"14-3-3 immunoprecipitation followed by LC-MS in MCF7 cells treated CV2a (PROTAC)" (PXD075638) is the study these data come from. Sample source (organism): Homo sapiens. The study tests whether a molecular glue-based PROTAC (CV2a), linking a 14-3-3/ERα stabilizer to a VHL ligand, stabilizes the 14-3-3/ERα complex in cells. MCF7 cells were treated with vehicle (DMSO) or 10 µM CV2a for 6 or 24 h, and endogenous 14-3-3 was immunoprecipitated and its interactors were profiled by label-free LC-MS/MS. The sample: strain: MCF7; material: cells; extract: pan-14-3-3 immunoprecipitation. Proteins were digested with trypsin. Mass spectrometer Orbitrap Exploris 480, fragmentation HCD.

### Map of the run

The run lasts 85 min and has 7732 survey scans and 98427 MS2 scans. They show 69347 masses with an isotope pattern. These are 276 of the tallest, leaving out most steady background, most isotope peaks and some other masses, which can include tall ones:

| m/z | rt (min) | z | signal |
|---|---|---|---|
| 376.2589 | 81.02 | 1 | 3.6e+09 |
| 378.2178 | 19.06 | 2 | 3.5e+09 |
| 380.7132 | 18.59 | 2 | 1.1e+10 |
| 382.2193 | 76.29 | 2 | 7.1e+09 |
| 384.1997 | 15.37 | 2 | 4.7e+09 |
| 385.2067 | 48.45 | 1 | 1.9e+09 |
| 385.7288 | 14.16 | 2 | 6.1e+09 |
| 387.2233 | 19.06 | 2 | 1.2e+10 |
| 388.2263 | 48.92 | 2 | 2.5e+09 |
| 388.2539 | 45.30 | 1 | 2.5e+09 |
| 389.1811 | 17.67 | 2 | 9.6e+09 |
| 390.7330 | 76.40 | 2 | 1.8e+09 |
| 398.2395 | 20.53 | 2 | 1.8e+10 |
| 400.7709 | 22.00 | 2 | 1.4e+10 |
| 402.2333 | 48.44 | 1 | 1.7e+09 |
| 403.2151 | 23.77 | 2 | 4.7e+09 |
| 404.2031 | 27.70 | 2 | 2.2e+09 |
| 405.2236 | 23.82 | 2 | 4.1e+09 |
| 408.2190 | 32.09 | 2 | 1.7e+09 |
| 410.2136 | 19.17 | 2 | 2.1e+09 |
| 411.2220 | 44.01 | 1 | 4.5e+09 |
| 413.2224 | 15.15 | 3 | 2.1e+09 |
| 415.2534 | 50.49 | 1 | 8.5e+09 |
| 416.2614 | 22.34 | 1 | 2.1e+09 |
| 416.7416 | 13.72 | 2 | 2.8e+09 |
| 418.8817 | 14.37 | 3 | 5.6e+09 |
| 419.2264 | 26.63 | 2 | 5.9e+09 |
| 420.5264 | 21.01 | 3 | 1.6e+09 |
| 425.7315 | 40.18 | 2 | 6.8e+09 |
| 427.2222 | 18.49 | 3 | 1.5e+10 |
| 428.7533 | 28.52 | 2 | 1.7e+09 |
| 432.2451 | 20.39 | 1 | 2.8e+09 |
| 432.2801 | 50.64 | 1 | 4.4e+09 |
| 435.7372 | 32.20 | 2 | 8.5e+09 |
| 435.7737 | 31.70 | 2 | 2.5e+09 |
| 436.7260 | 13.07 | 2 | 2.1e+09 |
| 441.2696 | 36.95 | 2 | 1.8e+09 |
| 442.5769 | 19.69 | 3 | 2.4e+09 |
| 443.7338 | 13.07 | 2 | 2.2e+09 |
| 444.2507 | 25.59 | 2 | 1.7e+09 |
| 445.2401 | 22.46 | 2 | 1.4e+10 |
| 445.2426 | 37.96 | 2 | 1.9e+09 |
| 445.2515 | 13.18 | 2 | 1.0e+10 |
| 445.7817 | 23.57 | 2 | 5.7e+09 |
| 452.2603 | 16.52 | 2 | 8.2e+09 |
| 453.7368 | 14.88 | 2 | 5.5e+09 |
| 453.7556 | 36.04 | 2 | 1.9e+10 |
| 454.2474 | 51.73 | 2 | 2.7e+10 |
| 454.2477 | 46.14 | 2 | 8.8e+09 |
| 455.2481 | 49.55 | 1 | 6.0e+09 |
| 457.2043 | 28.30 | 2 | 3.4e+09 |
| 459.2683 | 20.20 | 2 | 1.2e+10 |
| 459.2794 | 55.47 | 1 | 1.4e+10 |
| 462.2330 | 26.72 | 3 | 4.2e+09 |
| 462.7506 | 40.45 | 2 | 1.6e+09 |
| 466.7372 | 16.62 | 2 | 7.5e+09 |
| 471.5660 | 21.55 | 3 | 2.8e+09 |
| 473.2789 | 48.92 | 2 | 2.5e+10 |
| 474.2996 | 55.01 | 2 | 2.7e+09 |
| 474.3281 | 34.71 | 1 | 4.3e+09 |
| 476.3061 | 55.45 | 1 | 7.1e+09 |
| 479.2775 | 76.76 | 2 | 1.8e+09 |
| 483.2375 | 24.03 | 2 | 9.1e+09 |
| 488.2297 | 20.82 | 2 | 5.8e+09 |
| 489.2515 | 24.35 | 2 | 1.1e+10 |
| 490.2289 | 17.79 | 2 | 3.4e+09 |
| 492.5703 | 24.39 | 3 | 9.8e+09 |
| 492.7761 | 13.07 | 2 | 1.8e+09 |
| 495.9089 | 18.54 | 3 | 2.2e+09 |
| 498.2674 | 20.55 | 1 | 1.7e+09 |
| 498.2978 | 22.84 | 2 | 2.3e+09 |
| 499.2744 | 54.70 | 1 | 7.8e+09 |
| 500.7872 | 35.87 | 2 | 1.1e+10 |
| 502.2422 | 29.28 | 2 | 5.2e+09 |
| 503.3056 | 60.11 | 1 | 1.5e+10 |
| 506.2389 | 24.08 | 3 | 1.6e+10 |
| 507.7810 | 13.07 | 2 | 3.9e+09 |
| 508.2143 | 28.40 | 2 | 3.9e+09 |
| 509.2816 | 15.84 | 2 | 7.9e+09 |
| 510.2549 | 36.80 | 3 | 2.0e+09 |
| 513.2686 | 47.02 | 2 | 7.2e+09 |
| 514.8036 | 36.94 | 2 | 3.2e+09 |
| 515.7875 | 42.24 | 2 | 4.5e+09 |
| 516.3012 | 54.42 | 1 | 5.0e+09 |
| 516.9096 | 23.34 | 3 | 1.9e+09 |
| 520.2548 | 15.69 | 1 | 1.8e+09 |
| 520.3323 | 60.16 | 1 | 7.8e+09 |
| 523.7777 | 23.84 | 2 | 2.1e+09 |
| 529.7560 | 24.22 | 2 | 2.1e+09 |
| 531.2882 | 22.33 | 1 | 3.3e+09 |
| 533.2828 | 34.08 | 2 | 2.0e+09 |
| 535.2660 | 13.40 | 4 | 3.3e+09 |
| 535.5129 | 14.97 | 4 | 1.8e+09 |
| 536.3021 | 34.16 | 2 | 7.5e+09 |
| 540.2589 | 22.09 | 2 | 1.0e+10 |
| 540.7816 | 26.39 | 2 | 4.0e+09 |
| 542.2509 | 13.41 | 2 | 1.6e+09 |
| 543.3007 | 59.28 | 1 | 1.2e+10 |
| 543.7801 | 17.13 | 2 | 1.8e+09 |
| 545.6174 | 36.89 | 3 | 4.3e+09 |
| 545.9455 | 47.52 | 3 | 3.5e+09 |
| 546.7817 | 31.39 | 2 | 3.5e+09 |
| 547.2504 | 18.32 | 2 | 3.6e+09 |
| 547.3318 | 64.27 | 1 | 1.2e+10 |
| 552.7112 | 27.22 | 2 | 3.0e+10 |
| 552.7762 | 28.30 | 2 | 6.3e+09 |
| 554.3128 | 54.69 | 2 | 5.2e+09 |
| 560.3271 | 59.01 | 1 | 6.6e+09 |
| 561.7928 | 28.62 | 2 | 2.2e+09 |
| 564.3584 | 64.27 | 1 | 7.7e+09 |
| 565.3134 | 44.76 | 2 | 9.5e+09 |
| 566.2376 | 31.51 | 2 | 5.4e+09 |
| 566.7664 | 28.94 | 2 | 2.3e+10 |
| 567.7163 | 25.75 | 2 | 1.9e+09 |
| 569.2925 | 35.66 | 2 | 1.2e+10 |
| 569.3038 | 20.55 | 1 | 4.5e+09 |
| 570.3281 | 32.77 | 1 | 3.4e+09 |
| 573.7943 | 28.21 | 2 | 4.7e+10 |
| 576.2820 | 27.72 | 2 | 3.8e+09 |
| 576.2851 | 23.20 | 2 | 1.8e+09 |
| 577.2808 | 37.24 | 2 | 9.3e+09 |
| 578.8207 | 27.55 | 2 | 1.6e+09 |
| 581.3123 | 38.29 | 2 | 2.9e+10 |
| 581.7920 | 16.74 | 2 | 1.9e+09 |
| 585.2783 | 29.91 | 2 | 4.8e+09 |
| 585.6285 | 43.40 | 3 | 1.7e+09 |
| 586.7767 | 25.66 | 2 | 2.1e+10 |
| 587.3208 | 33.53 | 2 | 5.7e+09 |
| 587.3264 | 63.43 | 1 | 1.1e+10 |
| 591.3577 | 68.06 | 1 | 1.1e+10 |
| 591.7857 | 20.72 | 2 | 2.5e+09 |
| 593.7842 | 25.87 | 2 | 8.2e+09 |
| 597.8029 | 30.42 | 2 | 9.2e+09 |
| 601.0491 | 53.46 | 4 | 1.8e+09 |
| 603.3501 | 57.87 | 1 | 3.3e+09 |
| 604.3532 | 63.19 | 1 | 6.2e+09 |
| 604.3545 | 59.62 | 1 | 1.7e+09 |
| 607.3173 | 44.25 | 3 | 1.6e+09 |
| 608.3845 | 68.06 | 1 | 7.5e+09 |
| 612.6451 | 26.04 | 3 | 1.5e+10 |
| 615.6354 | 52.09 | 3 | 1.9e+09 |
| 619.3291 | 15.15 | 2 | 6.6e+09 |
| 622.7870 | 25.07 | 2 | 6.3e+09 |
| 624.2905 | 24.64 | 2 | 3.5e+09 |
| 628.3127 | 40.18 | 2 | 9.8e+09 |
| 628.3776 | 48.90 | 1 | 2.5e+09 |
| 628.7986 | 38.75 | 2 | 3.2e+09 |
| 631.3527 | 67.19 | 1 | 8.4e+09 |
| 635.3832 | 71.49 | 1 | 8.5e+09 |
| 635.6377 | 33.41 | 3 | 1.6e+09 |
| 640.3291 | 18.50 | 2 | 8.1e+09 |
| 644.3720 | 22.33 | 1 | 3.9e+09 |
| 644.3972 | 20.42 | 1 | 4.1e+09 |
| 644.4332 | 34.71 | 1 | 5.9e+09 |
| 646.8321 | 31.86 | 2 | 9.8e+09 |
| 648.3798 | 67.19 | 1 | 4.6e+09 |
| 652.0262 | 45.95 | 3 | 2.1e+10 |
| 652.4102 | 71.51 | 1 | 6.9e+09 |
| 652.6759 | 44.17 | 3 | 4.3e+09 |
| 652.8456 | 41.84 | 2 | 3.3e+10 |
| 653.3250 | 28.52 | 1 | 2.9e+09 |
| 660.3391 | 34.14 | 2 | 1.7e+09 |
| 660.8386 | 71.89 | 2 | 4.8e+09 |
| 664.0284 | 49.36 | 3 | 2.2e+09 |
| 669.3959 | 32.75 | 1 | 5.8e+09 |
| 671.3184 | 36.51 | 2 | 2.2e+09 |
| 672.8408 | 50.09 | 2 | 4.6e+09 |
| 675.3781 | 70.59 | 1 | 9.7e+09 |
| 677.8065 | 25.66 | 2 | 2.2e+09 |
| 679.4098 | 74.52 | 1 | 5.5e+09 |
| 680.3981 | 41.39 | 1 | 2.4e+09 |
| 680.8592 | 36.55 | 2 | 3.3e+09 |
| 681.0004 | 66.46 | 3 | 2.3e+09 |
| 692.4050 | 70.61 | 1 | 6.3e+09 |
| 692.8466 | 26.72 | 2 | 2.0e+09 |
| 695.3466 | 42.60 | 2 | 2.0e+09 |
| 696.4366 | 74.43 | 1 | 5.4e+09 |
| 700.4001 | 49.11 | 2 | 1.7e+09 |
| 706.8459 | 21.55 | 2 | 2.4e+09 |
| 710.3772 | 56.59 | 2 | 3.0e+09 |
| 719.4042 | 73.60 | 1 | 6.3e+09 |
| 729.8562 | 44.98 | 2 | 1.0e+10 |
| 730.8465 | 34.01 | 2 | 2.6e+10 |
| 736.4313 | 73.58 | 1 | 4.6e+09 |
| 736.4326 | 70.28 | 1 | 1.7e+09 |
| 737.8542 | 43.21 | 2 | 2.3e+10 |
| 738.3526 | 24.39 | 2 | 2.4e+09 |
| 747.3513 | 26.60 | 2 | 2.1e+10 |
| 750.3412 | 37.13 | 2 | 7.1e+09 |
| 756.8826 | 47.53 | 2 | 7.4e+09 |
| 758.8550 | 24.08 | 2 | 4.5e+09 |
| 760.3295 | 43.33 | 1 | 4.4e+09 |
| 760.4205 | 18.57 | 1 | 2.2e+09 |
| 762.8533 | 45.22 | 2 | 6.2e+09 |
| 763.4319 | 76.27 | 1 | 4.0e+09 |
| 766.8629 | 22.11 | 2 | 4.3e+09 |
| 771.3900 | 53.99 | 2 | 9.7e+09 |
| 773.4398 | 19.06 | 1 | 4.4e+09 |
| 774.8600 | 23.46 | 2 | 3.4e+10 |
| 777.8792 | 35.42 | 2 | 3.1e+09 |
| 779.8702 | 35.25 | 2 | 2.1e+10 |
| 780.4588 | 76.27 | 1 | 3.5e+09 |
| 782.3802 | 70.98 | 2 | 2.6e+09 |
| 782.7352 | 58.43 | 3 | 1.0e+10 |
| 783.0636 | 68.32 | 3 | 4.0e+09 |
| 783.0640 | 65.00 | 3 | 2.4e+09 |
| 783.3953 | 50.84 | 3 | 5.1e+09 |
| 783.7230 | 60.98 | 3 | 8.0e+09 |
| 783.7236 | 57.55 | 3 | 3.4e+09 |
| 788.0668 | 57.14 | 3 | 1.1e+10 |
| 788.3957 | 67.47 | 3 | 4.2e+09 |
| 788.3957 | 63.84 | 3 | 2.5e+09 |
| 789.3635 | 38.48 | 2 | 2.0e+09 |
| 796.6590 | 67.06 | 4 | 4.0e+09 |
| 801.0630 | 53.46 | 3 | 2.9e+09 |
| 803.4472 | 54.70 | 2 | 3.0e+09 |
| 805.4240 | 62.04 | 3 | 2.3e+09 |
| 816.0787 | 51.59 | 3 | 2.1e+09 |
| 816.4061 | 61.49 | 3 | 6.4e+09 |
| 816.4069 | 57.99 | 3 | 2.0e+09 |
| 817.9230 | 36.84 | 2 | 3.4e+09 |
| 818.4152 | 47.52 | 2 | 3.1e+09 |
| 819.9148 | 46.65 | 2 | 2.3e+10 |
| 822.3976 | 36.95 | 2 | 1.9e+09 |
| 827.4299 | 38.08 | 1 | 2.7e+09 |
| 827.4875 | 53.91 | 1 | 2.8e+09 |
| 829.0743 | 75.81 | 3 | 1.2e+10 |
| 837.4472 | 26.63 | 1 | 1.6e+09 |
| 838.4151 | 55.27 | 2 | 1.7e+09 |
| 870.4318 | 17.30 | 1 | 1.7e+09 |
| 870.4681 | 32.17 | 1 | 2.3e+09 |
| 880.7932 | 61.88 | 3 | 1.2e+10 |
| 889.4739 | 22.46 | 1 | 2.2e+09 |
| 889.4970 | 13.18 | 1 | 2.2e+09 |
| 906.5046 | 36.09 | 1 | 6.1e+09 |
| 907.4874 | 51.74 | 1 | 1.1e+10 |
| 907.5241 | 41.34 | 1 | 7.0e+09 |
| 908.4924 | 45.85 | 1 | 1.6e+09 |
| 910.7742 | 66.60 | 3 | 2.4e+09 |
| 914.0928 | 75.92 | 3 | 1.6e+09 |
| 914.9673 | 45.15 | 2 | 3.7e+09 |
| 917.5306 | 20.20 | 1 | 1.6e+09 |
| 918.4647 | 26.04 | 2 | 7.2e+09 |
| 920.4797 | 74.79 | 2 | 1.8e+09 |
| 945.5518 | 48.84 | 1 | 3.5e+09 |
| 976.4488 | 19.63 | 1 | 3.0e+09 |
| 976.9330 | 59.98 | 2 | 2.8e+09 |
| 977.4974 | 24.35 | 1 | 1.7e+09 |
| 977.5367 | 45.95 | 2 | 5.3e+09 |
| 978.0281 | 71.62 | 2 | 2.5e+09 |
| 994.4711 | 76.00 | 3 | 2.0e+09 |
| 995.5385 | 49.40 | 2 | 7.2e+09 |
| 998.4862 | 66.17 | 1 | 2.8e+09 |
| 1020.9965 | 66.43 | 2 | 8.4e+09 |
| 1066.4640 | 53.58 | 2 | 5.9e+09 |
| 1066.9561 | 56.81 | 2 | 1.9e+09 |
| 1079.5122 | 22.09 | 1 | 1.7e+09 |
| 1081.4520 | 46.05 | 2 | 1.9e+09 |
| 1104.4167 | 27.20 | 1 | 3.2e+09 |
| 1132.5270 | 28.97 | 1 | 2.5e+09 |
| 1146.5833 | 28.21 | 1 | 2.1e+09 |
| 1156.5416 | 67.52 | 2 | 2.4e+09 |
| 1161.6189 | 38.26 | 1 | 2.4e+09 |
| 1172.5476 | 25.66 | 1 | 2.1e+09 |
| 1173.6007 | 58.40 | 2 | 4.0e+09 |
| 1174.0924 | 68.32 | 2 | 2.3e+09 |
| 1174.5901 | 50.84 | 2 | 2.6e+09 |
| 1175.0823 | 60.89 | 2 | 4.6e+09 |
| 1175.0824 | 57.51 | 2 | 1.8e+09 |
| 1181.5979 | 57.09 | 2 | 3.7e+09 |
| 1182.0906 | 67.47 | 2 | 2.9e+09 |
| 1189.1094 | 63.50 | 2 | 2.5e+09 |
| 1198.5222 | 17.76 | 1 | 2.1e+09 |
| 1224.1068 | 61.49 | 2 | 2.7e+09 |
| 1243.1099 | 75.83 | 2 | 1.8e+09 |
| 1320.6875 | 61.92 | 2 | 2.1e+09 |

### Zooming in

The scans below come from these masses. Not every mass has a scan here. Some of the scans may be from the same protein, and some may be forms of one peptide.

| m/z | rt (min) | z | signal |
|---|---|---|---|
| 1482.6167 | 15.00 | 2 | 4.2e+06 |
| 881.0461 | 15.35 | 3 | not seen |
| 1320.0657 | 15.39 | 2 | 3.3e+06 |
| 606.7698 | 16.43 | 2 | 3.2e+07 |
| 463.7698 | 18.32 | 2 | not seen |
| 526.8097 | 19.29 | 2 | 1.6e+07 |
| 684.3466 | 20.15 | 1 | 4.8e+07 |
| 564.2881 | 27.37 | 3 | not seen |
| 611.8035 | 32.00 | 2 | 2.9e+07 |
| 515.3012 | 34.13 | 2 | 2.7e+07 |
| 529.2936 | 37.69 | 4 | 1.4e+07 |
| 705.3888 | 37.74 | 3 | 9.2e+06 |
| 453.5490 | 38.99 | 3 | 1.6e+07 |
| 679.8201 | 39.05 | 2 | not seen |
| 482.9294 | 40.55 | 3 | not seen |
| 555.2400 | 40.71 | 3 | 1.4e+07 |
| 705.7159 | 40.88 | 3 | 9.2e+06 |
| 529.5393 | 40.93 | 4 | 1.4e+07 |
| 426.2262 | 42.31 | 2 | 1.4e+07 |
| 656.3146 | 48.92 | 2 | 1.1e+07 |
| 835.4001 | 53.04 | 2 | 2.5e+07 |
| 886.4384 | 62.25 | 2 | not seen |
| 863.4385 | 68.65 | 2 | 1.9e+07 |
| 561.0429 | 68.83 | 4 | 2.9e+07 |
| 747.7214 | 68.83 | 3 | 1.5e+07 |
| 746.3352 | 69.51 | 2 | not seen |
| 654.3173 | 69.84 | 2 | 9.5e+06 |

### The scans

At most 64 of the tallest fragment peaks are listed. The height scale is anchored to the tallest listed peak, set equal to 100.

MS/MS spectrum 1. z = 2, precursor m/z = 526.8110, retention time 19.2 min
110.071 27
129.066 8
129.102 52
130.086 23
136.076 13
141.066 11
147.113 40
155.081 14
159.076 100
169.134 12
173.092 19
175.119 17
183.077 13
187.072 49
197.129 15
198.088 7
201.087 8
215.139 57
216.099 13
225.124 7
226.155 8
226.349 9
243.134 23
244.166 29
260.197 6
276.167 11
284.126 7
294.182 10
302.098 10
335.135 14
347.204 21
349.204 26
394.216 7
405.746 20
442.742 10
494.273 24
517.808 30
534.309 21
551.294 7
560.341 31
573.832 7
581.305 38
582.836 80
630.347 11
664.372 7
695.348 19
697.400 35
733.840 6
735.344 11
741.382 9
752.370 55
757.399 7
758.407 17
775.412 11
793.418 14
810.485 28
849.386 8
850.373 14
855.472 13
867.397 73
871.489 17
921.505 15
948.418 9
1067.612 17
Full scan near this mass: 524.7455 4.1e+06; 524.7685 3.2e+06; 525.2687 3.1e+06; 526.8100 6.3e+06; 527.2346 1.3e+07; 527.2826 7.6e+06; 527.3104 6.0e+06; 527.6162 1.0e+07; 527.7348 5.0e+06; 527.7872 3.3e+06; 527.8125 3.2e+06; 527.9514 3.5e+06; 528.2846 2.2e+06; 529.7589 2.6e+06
Interpreted peaks: y1+ +K = 147.113; y2+ +L = 260.197; y5+ +AQT = 560.341; y6+ +H = 697.400; y6++ = 349.204; y7+ +L = 810.485; y7++ = 405.746; b2+ +EI = 243.134; b7+ = 793.418; y1-H2O+ = 129.102; y1-NH3+ = 130.086; b2-H2O+ = 225.124; b7-H2O+ = 775.412; a2+ = 215.139; precursor-H2O++ = 517.808; imm. H = 110.071
Peptide candidates:
1. EILHAQTLK [99%]

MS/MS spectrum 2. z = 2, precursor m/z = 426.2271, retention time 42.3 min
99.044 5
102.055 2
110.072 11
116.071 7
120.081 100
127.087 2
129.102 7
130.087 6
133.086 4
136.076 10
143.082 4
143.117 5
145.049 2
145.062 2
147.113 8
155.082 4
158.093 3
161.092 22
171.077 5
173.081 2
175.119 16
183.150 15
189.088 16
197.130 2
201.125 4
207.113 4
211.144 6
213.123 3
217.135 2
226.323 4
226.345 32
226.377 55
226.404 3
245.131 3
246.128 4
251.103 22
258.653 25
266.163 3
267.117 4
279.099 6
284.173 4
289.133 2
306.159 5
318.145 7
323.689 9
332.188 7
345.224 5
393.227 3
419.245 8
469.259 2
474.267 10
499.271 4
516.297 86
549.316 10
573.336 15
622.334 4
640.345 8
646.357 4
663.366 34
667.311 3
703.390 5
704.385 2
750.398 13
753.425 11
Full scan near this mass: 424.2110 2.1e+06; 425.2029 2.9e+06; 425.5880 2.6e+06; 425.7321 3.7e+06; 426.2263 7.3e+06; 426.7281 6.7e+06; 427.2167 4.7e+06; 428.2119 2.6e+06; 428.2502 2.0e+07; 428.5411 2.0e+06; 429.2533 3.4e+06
Interpreted peaks: y1+ +R = 175.119; y2+ +M = 306.159; y3+ +L = 419.245; y4+ +P = 516.297; y4++ = 258.653; y5+ +F = 663.366; y5++ = 332.188; y6+ +S = 750.398; b2+ +TS = 189.088; y1-NH3+ = 158.093; y2-NH3+ = 289.133; y4-NH3+ = 499.271; b2-H2O+ = 171.077; b3-H2O+ = 318.145; a2+ = 161.092; int PL-CO = 183.150; int PL = 211.144; int FP-CO = 217.135; int FP = 245.131; imm. F = 120.081
Peptide candidates:
1. TSFPLMR [99%]

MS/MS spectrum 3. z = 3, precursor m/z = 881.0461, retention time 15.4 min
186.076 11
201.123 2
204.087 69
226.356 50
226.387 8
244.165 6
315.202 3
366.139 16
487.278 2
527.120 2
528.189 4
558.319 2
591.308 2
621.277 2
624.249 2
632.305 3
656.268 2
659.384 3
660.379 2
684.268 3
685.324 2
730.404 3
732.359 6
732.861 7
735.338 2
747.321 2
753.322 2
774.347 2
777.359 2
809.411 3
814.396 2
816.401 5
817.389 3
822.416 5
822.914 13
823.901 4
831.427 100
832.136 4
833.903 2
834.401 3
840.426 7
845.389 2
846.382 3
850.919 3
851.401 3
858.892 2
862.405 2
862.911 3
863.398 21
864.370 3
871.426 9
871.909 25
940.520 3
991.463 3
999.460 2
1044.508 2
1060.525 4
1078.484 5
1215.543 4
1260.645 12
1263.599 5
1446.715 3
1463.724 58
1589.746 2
Interpreted peaks: y2+ +PK = 244.165; y3+ +A = 315.202; y5+ +TA = 487.278; y6+ +A = 558.319; y7+ +T = 659.384; y8+ +A = 730.404; y11+ +SEN = 1060.525; b2+ +SI = 201.123; b7-H2O+ = 685.324; b11-H2O+ = 999.460; HexNAc-H2O oxonium = 186.076; HexNAc oxonium = 204.087; HexHexNAc oxonium = 366.139; Hex2HexNAc oxonium = 528.189; Y1++ = 732.359; Y2++ = 833.903; Y0+ = 1260.645; Y1+ = 1463.724; Y1++ M+1 = 732.861; Y2++ M+1 = 834.401
Peptide candidates:
1. SISEN(HexNAc2Hex6)ATATAAPK selected as M+2 [90%]

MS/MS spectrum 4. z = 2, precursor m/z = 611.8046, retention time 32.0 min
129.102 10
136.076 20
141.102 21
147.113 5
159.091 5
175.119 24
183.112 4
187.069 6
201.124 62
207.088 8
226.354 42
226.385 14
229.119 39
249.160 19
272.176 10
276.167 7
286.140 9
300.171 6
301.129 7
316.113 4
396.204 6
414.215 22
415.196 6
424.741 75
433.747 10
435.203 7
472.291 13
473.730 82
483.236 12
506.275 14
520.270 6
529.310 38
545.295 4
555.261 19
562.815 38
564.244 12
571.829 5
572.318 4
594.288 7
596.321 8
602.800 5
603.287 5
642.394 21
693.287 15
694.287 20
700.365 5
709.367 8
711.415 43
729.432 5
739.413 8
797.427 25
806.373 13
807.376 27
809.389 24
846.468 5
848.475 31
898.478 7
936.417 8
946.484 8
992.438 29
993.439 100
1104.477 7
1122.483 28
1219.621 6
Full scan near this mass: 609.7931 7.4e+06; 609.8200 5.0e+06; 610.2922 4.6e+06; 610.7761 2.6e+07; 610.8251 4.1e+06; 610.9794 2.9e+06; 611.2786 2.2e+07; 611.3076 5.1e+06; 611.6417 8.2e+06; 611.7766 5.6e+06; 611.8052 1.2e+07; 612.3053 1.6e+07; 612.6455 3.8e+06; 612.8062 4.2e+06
Interpreted peaks: y1+ +R = 175.119; y2+ +T = 276.167; y4+ +PV = 472.291; y5+ +G = 529.310; y6+ +L = 642.394; y7+ +S(ph) = 809.389; y8++ +H = 473.730; y9++ +Y = 555.261; b3+ +LYH = 414.215; y7-H3PO4+ = 711.415; y8-H3PO4+ = 848.475; y8-H3PO4++ = 424.741; y9-H3PO4++ = 506.275; b3-H2O+ = 396.204; b4-H3PO4+ = 483.236; b5-H3PO4+ = 596.321; a2+ = 249.160; precursor-H3PO4++ = 562.815; precursor-H2O++ = 602.800; precursor-NH3++ = 603.287; int VT-H2O = 183.112; int VT = 201.124; int YH = 301.129; imm. Y = 136.076
Peptide candidates:
1. LYHS(ph)LGPVTR [99%]

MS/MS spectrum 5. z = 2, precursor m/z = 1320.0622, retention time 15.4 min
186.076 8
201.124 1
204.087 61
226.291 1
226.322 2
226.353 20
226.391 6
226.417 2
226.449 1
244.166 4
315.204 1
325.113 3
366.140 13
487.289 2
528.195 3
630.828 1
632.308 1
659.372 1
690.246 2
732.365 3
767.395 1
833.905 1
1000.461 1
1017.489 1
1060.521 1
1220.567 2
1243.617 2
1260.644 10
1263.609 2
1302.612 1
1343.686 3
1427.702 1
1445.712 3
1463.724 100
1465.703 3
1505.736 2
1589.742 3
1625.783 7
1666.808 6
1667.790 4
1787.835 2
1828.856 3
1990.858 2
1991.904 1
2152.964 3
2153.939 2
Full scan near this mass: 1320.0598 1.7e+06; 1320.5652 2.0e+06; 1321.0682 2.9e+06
Interpreted peaks: y2+ +PK = 244.166; y3+ +A = 315.204; y5+ +TA = 487.289; y7+ +TA = 659.372; y11+ = 1060.521; b2+ +SI = 201.124; b11+ = 1017.489; b11-NH3+ = 1000.461; HexNAc-H2O oxonium = 186.076; HexNAc oxonium = 204.087; HexHexNAc oxonium = 366.140; Hex2HexNAc oxonium = 528.195; Y0++ = 630.828; Y1++ = 732.365; Y2++ = 833.905; Y0+ = 1260.644; Y1+ = 1463.724; Y2+ = 1666.808; Y3+ = 1828.856; Y5+ = 2152.964
Peptide candidates:
1. SISEN(HexNAc2Hex6)ATATAAPK [90%]

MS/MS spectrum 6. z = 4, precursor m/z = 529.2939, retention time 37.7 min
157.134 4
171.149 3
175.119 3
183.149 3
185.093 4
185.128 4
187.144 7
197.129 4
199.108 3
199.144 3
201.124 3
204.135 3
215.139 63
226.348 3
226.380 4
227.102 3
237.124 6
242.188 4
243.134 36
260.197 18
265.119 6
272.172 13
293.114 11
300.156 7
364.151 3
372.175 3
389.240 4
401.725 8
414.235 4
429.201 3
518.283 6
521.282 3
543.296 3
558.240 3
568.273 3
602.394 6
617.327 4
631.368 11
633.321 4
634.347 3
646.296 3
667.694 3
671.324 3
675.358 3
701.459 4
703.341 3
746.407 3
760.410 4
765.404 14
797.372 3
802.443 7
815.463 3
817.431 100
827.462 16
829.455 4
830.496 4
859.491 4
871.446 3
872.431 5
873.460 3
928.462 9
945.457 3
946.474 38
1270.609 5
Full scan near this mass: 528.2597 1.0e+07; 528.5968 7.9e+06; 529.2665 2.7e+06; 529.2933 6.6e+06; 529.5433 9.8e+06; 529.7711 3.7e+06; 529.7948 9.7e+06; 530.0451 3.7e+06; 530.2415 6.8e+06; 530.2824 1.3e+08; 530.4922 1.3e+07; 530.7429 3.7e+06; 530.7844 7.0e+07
Interpreted peaks: y2+ +IK = 260.197; y6+ = 617.327; y8+ +PI = 827.462; y8++ = 414.235; y14++ = 765.404; y15++ +K = 829.455; y18+++ +ETI = 667.694; b2+ +IE = 243.134; y2-H2O+ = 242.188; a2+ = 215.139; int PIANGD = 568.273; int PEEPLH = 703.341
Peptide candidates:
1. IETIKPEEPLHPIANGDIK [90%]

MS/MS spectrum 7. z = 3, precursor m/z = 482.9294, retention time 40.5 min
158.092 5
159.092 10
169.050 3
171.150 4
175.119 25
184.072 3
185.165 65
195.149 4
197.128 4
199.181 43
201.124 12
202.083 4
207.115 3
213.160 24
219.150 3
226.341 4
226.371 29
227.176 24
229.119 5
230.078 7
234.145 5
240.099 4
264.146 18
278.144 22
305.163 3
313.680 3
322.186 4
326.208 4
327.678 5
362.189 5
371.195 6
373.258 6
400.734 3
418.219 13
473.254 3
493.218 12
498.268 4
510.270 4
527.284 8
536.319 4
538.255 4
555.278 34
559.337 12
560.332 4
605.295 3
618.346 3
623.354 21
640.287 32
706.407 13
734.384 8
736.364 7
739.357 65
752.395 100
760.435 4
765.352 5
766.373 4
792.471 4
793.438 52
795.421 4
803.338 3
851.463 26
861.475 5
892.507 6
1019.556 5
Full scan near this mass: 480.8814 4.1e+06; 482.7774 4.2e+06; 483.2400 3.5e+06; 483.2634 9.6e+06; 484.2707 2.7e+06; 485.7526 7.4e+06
Interpreted peaks: y1+ +R = 175.119; y3+ +VV = 373.258; y4+ +W = 559.337; y5+ +F = 706.407; y6+ +S = 793.438; y7+ +V = 892.507; b3+ +RFN = 418.219; b4+ +H = 555.278; b4++ = 278.144; b5++ +V = 327.678; b6++ +S = 371.195; y1-NH3+ = 158.092; b4-NH3+ = 538.255; b6-H2O++ = 362.189; a4+ = 527.284; imm. W = 159.092
Peptide candidates:
1. RFNHVSFWVVR [99%]
Further peaks fit a co-eluting peptide: IVESTLFR, charge 2, m/z 482.78; its peaks: b2+ = 213.160; y2+ = 322.186; y4+ = 536.319; y5+ = 623.354; y6+ = 752.395; y7+ = 851.463

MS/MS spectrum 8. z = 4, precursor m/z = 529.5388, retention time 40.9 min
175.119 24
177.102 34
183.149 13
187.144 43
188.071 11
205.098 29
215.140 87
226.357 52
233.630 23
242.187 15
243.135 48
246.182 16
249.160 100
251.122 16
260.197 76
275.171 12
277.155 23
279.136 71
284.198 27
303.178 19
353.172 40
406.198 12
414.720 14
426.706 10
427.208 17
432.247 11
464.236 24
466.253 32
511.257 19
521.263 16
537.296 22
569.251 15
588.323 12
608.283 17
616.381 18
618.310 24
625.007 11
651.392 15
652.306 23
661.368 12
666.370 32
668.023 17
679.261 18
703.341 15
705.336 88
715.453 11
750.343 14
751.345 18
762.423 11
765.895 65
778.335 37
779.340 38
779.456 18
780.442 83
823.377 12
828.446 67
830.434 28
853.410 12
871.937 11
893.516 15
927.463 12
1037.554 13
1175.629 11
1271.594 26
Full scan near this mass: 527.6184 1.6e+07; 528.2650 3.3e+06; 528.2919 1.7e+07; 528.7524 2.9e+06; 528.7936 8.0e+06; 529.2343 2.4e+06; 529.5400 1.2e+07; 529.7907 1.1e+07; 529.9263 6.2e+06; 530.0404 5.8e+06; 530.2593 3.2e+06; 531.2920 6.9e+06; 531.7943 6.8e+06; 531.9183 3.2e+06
Against scan 6, this peptide measures about 0.98 Da heavier. Recurring here: scan 6's b2+ and y2+. Moved by the same mass, divided by the ion's charge: that scan's y6+ to 618.310, y8+ to 828.446, y14++ to 765.895, y18+++ to 668.023.
Interpreted peaks: y2+ +IK = 260.197; y4+ +GD = 432.247; y6+ +AN(deam) = 618.310; y8+ +PI = 828.446; y11++ +PLH = 588.323; y14++ +PEE = 765.895; y17+++ +TIK = 625.007; y18+++ +E = 668.023; b2+ +IE = 243.135; b9+ = 1037.554; y2-H2O+ = 242.187; a2+ = 215.140; int PEEPLH = 703.341
Peptide candidates:
1. IETIKPEEPLHPIAN(deam)GDIK [95%]

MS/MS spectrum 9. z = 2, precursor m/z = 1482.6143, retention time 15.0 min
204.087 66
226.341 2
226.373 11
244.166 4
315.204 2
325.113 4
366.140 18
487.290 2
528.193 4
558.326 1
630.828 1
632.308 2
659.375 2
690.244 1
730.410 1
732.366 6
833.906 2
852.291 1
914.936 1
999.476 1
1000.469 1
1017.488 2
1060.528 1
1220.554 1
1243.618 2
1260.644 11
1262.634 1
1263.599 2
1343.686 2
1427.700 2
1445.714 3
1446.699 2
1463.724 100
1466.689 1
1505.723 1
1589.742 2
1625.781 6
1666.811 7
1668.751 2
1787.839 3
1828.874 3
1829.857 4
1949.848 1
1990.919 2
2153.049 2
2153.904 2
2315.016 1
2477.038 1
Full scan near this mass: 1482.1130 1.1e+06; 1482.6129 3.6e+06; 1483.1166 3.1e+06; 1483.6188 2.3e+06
Interpreted peaks: y2+ +PK = 244.166; y3+ +A = 315.204; y5+ +TA = 487.290; y6+ +A = 558.326; y7+ +T = 659.375; y8+ +A = 730.410; y11+ +SEN = 1060.528; b11+ = 1017.488; b11-H2O+ = 999.476; b11-NH3+ = 1000.469; HexNAc oxonium = 204.087; HexHexNAc oxonium = 366.140; Hex2HexNAc oxonium = 528.193; Y0++ = 630.828; Y1++ = 732.366; Y2++ = 833.906; Y3++ = 914.936; Y0+ = 1260.644; Y1+ = 1463.724; Y2+ = 1666.811; Y3+ = 1828.874; Y4+ = 1990.919
Peptide candidates:
1. SISEN(HexNAc2Hex8)ATATAAPK selected as M+1 [90%]

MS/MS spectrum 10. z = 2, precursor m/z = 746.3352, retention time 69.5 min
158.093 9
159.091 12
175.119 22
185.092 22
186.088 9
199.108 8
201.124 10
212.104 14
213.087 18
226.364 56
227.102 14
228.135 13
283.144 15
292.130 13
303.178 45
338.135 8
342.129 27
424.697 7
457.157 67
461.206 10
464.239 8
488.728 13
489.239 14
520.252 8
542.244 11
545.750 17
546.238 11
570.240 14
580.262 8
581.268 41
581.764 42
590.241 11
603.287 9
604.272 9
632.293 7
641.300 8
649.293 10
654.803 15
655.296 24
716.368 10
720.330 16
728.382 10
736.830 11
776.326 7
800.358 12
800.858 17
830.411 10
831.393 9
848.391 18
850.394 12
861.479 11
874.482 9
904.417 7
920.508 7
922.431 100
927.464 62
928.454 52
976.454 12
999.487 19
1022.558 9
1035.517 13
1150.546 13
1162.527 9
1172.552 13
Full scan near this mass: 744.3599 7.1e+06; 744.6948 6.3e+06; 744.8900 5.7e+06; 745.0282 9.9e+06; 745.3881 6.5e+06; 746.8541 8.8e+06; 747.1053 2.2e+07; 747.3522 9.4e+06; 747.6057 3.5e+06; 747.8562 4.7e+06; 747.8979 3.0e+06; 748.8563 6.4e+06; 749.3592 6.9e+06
Interpreted peaks: y7+ = 922.431; y8+ +I = 1035.517; y9+ +D = 1150.546; b2+ +DP = 213.087; b3+ +E = 342.129; b4+ +D = 457.157; b5+ +I = 570.240; y7-H2O+ = 904.417; a2+ = 185.092; a5+ = 542.244; int PTFD = 461.206; int PTFDEW = 776.326; imm. W = 159.091
Peptide candidates:
1. DPEDIPTFDEWK [90%]

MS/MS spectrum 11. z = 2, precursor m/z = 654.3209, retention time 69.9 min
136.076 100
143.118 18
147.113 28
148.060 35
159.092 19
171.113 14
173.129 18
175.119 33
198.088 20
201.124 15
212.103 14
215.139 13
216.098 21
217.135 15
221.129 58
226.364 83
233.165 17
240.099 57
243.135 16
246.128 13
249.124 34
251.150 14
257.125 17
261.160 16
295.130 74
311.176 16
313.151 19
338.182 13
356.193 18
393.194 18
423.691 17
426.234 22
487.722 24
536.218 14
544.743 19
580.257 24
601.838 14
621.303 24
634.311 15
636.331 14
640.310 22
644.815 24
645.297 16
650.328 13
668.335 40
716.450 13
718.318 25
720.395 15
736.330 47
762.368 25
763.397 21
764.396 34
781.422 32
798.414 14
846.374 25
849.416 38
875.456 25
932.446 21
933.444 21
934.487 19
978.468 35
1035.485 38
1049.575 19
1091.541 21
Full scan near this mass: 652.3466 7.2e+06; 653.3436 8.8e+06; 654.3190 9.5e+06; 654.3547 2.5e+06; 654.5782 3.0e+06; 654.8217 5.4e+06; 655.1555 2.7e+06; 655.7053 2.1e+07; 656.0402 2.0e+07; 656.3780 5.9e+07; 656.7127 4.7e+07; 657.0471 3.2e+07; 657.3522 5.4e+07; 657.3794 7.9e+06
Interpreted peaks: y1+ +E = 148.060; y2+ +F = 295.130; y5+ +LMT = 640.310; b2+ +QQ = 257.125; b3+ +V = 356.193; b6+ +PTN = 668.335; b7+ +L = 781.422; y6-H2O+ = 736.330; b2-NH3+ = 240.099; b3-H2O+ = 338.182; b6-H2O+ = 650.328; b7-NH3+ = 764.396; int PTN = 313.151; int QVPT = 426.234
Peptide candidates:
1. QQVPTNLMTFE [99%]

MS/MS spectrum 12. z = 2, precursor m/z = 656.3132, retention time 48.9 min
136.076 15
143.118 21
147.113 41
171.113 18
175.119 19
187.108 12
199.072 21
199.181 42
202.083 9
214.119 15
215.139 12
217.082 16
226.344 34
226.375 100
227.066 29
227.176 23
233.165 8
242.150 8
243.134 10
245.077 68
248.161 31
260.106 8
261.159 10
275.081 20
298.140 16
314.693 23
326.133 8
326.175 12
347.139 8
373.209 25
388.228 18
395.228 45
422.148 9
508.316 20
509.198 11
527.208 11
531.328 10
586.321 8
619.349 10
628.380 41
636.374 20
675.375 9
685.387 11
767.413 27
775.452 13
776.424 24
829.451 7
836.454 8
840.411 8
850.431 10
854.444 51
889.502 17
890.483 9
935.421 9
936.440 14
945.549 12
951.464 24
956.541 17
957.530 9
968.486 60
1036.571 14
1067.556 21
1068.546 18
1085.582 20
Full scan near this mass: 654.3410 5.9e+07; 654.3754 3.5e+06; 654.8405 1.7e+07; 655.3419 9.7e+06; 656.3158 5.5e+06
Interpreted peaks: y1+ +K = 147.113; y2+ +T = 248.161; y3+ +F = 395.228; y4+ +I = 508.316; y5+ +Q = 636.374; y6+ +M = 767.413; y7+ +S = 854.444; y8+ +N = 968.486; y9+ +V = 1067.556; b2+ +ED = 245.077; y5-NH3+ = 619.349; y8-NH3+ = 951.464; b2-H2O+ = 227.066; b3-H2O+ = 326.133; b5-H2O+ = 527.208; a2+ = 217.082; int SMQ = 347.139
Peptide candidates:
1. EDVNSMQIFTK [90%]

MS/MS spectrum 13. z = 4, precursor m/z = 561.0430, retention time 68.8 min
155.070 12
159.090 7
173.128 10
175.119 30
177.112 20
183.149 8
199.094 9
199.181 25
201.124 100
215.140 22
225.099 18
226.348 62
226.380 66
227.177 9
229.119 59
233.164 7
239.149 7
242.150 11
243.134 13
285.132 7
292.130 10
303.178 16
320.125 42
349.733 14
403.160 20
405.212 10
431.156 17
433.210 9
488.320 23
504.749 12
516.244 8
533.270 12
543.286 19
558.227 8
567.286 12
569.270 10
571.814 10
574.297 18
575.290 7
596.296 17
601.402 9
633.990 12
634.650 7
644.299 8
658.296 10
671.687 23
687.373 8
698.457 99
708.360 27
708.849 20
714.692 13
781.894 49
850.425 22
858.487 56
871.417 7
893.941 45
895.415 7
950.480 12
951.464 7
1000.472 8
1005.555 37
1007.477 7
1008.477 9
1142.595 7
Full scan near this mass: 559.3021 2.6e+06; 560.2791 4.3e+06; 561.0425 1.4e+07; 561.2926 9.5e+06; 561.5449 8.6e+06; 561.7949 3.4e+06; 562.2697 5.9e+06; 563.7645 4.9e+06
Interpreted peaks: y1+ +R = 175.119; y4+ +SLI = 488.320; y5+ +L = 601.402; y6+ +P = 698.457; y6++ = 349.733; y7+ +C(cam) = 858.487; y8+ +F = 1005.555; y9++ +H = 571.814; y12++ +GSE = 708.360; y13++ +F = 781.894; y14++ +H = 850.425; y14+++ = 567.286; y15++ +S = 893.941; y15+++ = 596.296; y16++ +L = 950.480; y16+++ = 633.990; y17+++ +L = 671.687; b2+ +VE = 229.119; a2+ = 201.124; int LL-CO = 199.181; int EL-CO = 215.140; int SH = 225.099; int LL = 227.177; int EL = 243.134; int FGS = 292.130
Peptide candidates:
1. VELLSHFGSEHFC(cam)PLSLIR [99%]

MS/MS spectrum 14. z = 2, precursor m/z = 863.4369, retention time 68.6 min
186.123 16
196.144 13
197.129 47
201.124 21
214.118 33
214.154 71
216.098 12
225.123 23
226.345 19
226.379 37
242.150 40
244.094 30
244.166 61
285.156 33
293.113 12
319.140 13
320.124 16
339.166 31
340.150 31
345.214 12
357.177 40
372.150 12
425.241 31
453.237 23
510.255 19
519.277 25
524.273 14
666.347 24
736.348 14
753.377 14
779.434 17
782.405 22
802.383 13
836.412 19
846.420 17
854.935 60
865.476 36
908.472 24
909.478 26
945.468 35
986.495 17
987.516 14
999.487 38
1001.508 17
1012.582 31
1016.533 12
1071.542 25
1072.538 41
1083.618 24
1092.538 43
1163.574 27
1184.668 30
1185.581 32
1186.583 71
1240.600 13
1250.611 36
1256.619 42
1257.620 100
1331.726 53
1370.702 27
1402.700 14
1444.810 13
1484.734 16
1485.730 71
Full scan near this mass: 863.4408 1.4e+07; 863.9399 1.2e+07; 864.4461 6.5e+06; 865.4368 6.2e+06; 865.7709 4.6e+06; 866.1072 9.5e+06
Interpreted peaks: y2+ +PK = 244.166; y3+ +T = 345.214; y5+ +SS = 519.277; y6+ +F = 666.347; y7+ +L = 779.434; y8+ +E = 908.472; y9+ +Y = 1071.542; y10+ +N = 1185.581; y11+ +A = 1256.619; y13+ +DI = 1484.734; b2+ +QL = 242.150; b3+ +D = 357.177; b2-NH3+ = 225.123; b3-H2O+ = 339.166; b3-NH3+ = 340.150; b4-NH3+ = 453.237; b5-NH3+ = 524.273; a2+ = 214.154; precursor-NH3++ = 854.935; y8+ M+1 = 909.478
Peptide candidates:
1. QLDIANYELFSSTPK [99%]

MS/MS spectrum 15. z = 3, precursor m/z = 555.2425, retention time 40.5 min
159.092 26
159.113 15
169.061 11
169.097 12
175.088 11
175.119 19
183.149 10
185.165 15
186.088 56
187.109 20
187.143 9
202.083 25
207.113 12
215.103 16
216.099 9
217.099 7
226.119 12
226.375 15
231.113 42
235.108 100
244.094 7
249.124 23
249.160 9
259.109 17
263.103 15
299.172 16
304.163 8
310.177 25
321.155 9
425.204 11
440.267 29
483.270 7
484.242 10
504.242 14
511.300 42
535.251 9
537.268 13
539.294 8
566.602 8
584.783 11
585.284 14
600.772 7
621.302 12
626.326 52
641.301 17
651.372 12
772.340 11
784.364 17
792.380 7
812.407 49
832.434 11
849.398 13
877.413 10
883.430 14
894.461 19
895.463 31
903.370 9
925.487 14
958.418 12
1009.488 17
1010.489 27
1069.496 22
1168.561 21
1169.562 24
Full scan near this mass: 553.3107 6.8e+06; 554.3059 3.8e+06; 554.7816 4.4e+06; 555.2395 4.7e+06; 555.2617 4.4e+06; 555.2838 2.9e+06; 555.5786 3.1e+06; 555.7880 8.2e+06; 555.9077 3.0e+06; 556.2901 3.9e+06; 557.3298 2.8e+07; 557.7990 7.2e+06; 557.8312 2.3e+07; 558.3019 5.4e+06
Interpreted peaks: y2+ +YK = 310.177; y4+ +SS = 484.242; y5+ +H = 621.302; y6+ +Y = 784.364; y7+ +V = 883.430; y9+ +GE = 1069.496; y9++ = 535.251; y10++ +M = 600.772; b2+ +DF = 263.103; a2+ = 235.108
Peptide candidates:
1. DFSNMGEVYHSSYK [99%]
Further peaks fit a co-eluting peptide: EFGSVNGDNKPIWMHAEER, charge 4, m/z 554.76; its peaks: y1+ = 175.119; y2+ = 304.163; y4+ = 504.242; y5+ = 641.301; y6+ = 772.340; y7+ = 958.418; y9+ = 1168.561

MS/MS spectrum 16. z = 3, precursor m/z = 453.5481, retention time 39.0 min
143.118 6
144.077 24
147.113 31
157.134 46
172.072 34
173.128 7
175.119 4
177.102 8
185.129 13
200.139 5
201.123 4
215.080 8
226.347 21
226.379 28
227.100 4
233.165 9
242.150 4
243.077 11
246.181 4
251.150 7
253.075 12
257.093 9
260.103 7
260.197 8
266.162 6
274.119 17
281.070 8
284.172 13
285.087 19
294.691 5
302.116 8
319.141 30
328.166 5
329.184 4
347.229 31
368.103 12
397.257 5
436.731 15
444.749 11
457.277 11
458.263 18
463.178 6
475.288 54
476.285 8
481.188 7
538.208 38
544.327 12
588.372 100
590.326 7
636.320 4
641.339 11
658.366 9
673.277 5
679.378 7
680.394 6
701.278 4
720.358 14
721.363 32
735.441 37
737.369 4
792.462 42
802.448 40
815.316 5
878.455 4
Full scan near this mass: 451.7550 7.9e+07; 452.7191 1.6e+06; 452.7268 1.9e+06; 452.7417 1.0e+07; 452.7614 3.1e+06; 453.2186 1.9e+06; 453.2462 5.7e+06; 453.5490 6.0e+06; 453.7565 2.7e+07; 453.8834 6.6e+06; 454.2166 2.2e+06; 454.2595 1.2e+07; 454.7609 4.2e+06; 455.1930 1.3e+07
Interpreted peaks: y1+ +K = 147.113; y2+ +H = 284.172; y3+ +I = 397.257; y4+ +F = 544.327; y5+ +N = 658.366; y7+ +GY = 878.455; b2+ +C(pyrocam)H = 281.070; b3+ +S = 368.103; b4+ +L = 481.188; b5+ +G = 538.208; b6+ +Y = 701.278; b7+ +N = 815.316; y2-H2O+ = 266.162; y5-NH3+ = 641.339; b4-H2O+ = 463.178; a2+ = 253.075; a6+ = 673.277
Peptide candidates:
1. C(pyrocam)HSLGYNFIHK [75%]

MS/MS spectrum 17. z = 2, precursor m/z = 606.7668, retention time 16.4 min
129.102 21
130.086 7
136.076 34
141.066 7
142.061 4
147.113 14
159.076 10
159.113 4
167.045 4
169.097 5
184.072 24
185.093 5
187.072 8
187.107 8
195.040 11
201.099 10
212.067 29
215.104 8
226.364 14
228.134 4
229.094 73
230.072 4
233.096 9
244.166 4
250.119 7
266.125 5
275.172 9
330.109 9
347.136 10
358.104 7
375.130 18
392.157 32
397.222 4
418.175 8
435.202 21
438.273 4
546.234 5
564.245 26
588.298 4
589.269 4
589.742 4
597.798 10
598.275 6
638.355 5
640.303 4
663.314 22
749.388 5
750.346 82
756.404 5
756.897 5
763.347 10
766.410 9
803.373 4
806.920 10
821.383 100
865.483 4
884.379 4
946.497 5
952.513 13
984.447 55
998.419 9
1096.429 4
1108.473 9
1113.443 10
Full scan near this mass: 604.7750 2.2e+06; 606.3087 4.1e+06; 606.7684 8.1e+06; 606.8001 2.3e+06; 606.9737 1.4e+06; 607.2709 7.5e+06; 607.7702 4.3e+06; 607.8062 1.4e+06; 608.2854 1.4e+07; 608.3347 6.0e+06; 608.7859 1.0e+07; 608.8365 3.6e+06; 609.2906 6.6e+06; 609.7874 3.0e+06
Interpreted peaks: y1+ +K = 147.113; y3+ +GA = 275.172; y4+ +C(cam) = 435.202; y5+ +E = 564.245; y6+ +V = 663.314; y7+ +S = 750.346; y8+ +A = 821.383; y9+ +Y = 984.447; b2+ +NN = 229.094; b3+ +Y = 392.157; y1-H2O+ = 129.102; y1-NH3+ = 130.086; y4-NH3+ = 418.175; y5-H2O+ = 546.234; y8-H2O+ = 803.373; b2-NH3+ = 212.067; b3-NH3+ = 375.130; a2+ = 201.099; int AS-H2O = 141.066; int AS = 159.076; int SV-CO = 159.113; int SV-H2O = 169.097; int SV = 187.107; imm. Y = 136.076
Peptide candidates:
1. NNYASVEC(cam)GAK [99%]
Further peaks fit a co-eluting peptide: EMSVQEAYKK, charge 2, m/z 606.80; its peaks: y3+ = 438.273; y5+ = 638.355; y6+ = 766.410; y7+ = 865.483; y8+ = 952.513

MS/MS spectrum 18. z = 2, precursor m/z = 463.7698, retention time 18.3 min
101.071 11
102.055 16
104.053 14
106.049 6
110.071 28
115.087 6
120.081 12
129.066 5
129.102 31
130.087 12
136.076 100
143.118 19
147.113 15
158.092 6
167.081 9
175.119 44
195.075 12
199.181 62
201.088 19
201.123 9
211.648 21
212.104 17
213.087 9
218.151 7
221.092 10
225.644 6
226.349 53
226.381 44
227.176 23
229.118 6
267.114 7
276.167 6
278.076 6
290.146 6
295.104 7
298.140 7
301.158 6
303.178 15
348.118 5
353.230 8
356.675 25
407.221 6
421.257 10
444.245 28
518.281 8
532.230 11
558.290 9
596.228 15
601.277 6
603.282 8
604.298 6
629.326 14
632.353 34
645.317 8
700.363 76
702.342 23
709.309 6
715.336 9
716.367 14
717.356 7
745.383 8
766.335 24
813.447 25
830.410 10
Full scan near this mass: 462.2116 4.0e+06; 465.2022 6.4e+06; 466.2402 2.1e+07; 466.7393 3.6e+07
Interpreted peaks: y1+ +K = 147.113; y2+ +A = 218.151; y4+ +PE = 444.245; y5+ +N = 558.290; y6+ +A = 629.326; y7+ +A = 700.363; y8+ +L = 813.447; b2+ +IL = 227.176; y1-H2O+ = 129.102; y1-NH3+ = 130.087; y2-NH3+ = 201.123; a2+ = 199.181; int PEA = 298.140; imm. E = 102.055
Peptide candidates:
1. ILAANPEAK [99%]

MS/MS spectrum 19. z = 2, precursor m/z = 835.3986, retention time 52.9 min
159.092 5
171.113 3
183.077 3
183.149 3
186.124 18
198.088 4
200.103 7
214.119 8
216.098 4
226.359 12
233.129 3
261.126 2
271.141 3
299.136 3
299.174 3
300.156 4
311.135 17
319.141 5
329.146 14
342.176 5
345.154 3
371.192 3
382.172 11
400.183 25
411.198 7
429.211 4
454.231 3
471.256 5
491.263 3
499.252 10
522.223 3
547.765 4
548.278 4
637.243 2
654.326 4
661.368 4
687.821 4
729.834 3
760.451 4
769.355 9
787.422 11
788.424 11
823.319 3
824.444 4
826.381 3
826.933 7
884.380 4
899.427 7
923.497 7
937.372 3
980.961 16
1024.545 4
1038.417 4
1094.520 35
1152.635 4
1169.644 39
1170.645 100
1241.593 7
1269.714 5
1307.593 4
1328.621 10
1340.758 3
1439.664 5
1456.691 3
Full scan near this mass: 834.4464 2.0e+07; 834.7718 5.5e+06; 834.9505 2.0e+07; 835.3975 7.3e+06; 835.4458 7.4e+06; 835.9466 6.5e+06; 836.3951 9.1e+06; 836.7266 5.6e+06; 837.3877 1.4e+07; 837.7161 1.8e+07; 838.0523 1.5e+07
Interpreted peaks: y6+ = 769.355; y7+ +D = 884.380; y9+ +PL = 1094.520; y9++ = 547.765; y10+ +F = 1241.593; y11+ +S = 1328.621; y12+ +Q = 1456.691; b2+ +NV = 214.119; b3+ +Q = 342.176; b4+ +S = 429.211; y12-NH3+ = 1439.664; b4-H2O+ = 411.198; a2+ = 186.124
Peptide candidates:
1. NVQSFPLDEQMYAK [90%]

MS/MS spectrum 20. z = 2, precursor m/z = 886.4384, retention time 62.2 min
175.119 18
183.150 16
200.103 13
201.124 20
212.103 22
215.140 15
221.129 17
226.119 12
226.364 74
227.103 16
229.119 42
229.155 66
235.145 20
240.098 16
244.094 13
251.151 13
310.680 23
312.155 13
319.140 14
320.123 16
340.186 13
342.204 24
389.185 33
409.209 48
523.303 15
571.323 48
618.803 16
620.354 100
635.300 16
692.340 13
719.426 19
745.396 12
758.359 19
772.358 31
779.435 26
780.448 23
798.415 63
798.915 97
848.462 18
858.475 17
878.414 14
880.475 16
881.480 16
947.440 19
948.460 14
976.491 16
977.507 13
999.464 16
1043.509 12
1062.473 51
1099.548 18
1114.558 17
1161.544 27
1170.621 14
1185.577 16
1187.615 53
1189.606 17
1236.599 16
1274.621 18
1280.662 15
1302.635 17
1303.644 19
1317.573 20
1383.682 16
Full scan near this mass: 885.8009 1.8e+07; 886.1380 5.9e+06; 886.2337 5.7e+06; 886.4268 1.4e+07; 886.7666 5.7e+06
Interpreted peaks: y2+ +PL = 229.155; y3+ +C(cam) = 389.185; y11+ = 1317.573; b2+ +VE = 229.119; b3+ +L = 342.204; b10+ = 1099.548; b11+ +H = 1236.599; b11++ = 618.803; b12+ +F = 1383.682; b12++ = 692.340; b13++ +C(cam) = 772.358; a2+ = 201.124
Peptide candidates:
1. VELLSHFGSEHFC(cam)PL [90%]

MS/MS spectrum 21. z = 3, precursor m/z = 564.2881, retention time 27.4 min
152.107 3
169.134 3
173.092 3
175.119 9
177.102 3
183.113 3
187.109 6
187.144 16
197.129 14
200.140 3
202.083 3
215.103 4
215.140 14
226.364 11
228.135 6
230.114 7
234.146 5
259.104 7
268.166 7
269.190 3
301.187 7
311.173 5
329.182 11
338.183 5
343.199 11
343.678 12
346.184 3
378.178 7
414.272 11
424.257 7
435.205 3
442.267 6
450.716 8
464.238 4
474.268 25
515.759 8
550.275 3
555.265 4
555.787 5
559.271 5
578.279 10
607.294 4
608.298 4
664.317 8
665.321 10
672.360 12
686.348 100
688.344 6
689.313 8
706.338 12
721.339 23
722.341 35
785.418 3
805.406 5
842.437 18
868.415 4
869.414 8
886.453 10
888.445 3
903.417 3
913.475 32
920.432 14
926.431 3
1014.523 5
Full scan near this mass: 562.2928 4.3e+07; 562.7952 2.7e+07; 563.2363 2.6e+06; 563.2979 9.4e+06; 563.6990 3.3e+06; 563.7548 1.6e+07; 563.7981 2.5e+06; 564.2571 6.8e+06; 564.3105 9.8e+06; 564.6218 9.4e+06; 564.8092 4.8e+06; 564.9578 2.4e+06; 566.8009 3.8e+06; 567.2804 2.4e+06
Interpreted peaks: y2+ +SK = 234.146; y4+ +TE = 464.238; y5+ +N = 578.279; y6+ +Q = 706.338; y7+ +V = 805.406; y8+ +D = 920.432; b5+ = 559.271; b6+ +I = 672.360; b8+ +VD = 886.453; y3-H2O++ = 173.092; y6-NH3+ = 689.313
Peptide candidates:
1. LKDDSIVDVQNTESK [99%]
Further peaks fit a co-eluting peptide: LTAGVPDTPTR, charge 2, m/z 564.31; its peaks: y1+ = 175.119; b2+ = 215.140; b4+ = 343.199; b5+ = 442.267; y4+ = 474.268; y6+ = 686.348; y7+ = 785.418; y8+ = 842.437; y9+ = 913.475; y10+ = 1014.523

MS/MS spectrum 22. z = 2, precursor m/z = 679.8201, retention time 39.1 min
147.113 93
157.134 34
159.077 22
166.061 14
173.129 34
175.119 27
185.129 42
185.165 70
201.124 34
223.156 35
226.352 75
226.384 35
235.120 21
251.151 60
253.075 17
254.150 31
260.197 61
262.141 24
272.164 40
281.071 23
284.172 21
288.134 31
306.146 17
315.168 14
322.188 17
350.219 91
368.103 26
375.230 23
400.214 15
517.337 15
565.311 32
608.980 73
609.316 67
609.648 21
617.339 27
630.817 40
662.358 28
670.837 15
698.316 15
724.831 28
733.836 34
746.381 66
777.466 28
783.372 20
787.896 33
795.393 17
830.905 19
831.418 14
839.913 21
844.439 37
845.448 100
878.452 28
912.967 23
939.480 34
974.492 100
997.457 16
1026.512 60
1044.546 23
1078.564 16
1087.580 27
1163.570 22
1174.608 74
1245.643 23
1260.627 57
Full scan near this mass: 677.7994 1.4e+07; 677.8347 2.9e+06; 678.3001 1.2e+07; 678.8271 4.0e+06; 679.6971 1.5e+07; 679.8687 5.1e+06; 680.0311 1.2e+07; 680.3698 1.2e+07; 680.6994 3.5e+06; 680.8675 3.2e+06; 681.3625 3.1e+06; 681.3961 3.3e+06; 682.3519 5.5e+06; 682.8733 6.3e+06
Interpreted peaks: y1+ +K = 147.113; y2+ +H = 284.172; y7+ = 878.452; y9+ +SL = 1078.564; b2+ +C(pyrocam)H = 281.071; b3+ +S = 368.103; a2+ = 253.075
Peptide candidates:
1. C(pyrocam)HSLGYNFIHK [40%]

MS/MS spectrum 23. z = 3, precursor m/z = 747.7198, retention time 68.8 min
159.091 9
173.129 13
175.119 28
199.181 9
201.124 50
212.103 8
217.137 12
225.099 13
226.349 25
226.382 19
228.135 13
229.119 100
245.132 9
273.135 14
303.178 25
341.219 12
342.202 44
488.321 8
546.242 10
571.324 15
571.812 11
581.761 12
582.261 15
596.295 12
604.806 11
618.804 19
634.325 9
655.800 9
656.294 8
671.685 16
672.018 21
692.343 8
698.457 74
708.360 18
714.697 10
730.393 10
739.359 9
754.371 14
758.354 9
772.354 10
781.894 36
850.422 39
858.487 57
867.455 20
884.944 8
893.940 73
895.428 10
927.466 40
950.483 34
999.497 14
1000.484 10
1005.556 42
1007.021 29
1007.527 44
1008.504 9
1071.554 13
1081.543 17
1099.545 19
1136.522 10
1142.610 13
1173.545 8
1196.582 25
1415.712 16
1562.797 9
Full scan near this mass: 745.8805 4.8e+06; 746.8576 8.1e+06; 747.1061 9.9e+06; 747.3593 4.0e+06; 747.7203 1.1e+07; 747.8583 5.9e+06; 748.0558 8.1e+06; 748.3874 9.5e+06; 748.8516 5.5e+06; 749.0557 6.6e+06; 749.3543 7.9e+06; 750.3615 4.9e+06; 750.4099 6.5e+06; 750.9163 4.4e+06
The same neutral mass as scan 13, at another charge and at about the same time. Shared peaks include that scan's y8+, y9++, y12++, y13++, y14++, y15++, y16++ and y17+++.
Interpreted peaks: y1+ +R = 175.119; y4+ +SLI = 488.321; y6+ +PL = 698.457; y7+ +C(cam) = 858.487; y8+ +F = 1005.556; y9+ +H = 1142.610; y9++ = 571.812; y12+ +GSE = 1415.712; y12++ = 708.360; y13++ +F = 781.894; y14++ +H = 850.422; y15++ +S = 893.940; y16++ +L = 950.483; y17++ +L = 1007.021; y17+++ = 671.685; y18++ +E = 1071.554; y18+++ = 714.697; b2+ +VE = 229.119; b3+ +L = 342.202; b10+ = 1099.545; b11++ +H = 618.804; b12++ +F = 692.343; b13++ +C(cam) = 772.354; y6-NH3++ = 341.219; b10-H2O+ = 1081.543; a2+ = 201.124; int SH = 225.099; y17+++ M+1 = 672.018; y17++ M+1 = 1007.527
Peptide candidates:
1. VELLSHFGSEHFC(cam)PLSLIR [99%]

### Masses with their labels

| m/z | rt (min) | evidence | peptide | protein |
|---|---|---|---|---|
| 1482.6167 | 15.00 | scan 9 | SISEN(HexNAc2Hex8)ATATAAPK selected as M+1 | SUCO |
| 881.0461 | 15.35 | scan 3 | SISEN(HexNAc2Hex6)ATATAAPK selected as M+2 | SUCO |
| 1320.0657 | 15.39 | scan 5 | SISEN(HexNAc2Hex6)ATATAAPK | SUCO |
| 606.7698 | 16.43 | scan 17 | NNYASVEC(cam)GAK | SUCO |
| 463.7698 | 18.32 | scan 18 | ILAANPEAK | SUCO |
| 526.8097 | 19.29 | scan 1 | EILHAQTLK | RALGPS2 |
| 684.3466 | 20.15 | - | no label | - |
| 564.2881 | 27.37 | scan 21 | LKDDSIVDVQNTESK | SUCO |
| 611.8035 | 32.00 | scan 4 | LYHS(ph)LGPVTR | RALGPS2 |
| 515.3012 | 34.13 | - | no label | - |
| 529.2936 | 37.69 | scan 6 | IETIKPEEPLHPIANGDIK | SUCO |
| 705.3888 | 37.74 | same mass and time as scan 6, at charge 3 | IETIKPEEPLHPIANGDIK | SUCO |
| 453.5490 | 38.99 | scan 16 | C(pyrocam)HSLGYNFIHK (uncertain) | RALGPS2, if the peptide is right |
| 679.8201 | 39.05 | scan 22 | C(pyrocam)HSLGYNFIHK (only a guess) | RALGPS2, if the peptide is right |
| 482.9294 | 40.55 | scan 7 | RFNHVSFWVVR | RALGPS2 |
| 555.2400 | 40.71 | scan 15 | DFSNMGEVYHSSYK | SUCO |
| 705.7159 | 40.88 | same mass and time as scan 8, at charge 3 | IETIKPEEPLHPIAN(deam)GDIK | SUCO |
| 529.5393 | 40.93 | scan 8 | IETIKPEEPLHPIAN(deam)GDIK | SUCO |
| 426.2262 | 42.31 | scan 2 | TSFPLMR | SUCO |
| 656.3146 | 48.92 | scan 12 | EDVNSMQIFTK | SUCO |
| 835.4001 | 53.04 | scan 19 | NVQSFPLDEQMYAK | SUCO |
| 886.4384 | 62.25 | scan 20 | VELLSHFGSEHFC(cam)PL | SUCO |
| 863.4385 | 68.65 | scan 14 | QLDIANYELFSSTPK | SUCO |
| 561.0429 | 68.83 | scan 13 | VELLSHFGSEHFC(cam)PLSLIR | SUCO |
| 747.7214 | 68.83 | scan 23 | VELLSHFGSEHFC(cam)PLSLIR | SUCO |
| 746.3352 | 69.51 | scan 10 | DPEDIPTFDEWK | SUCO |
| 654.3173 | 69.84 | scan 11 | QQVPTNLMTFE | RALGPS2 |

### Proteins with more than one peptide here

- Scans 1, 4, 7 and 11: 4 peptides of Ras-specific guanine nucleotide-releasing factor RalGPS2 (RALGPS2, Q86X27). These scans cover residues 96-115, 419-428 and 573-583 of its 583 residues. Scans 16 and 22 may belong here too.
- Scans 2, 3, 5, 6, 8, 9, 10, 12, 13, 14, 15, 17, 18, 19, 20, 21 and 23: 13 peptides of SUN domain-containing ossification factor (SUCO, Q9UBS9). These scans cover residues 87-101, 264-275, 308-327, 363-377, 405-418, 429-447, 526-538, 809-819, 1072-1078, 1118-1136 and 1146-1159 of its 1254 residues.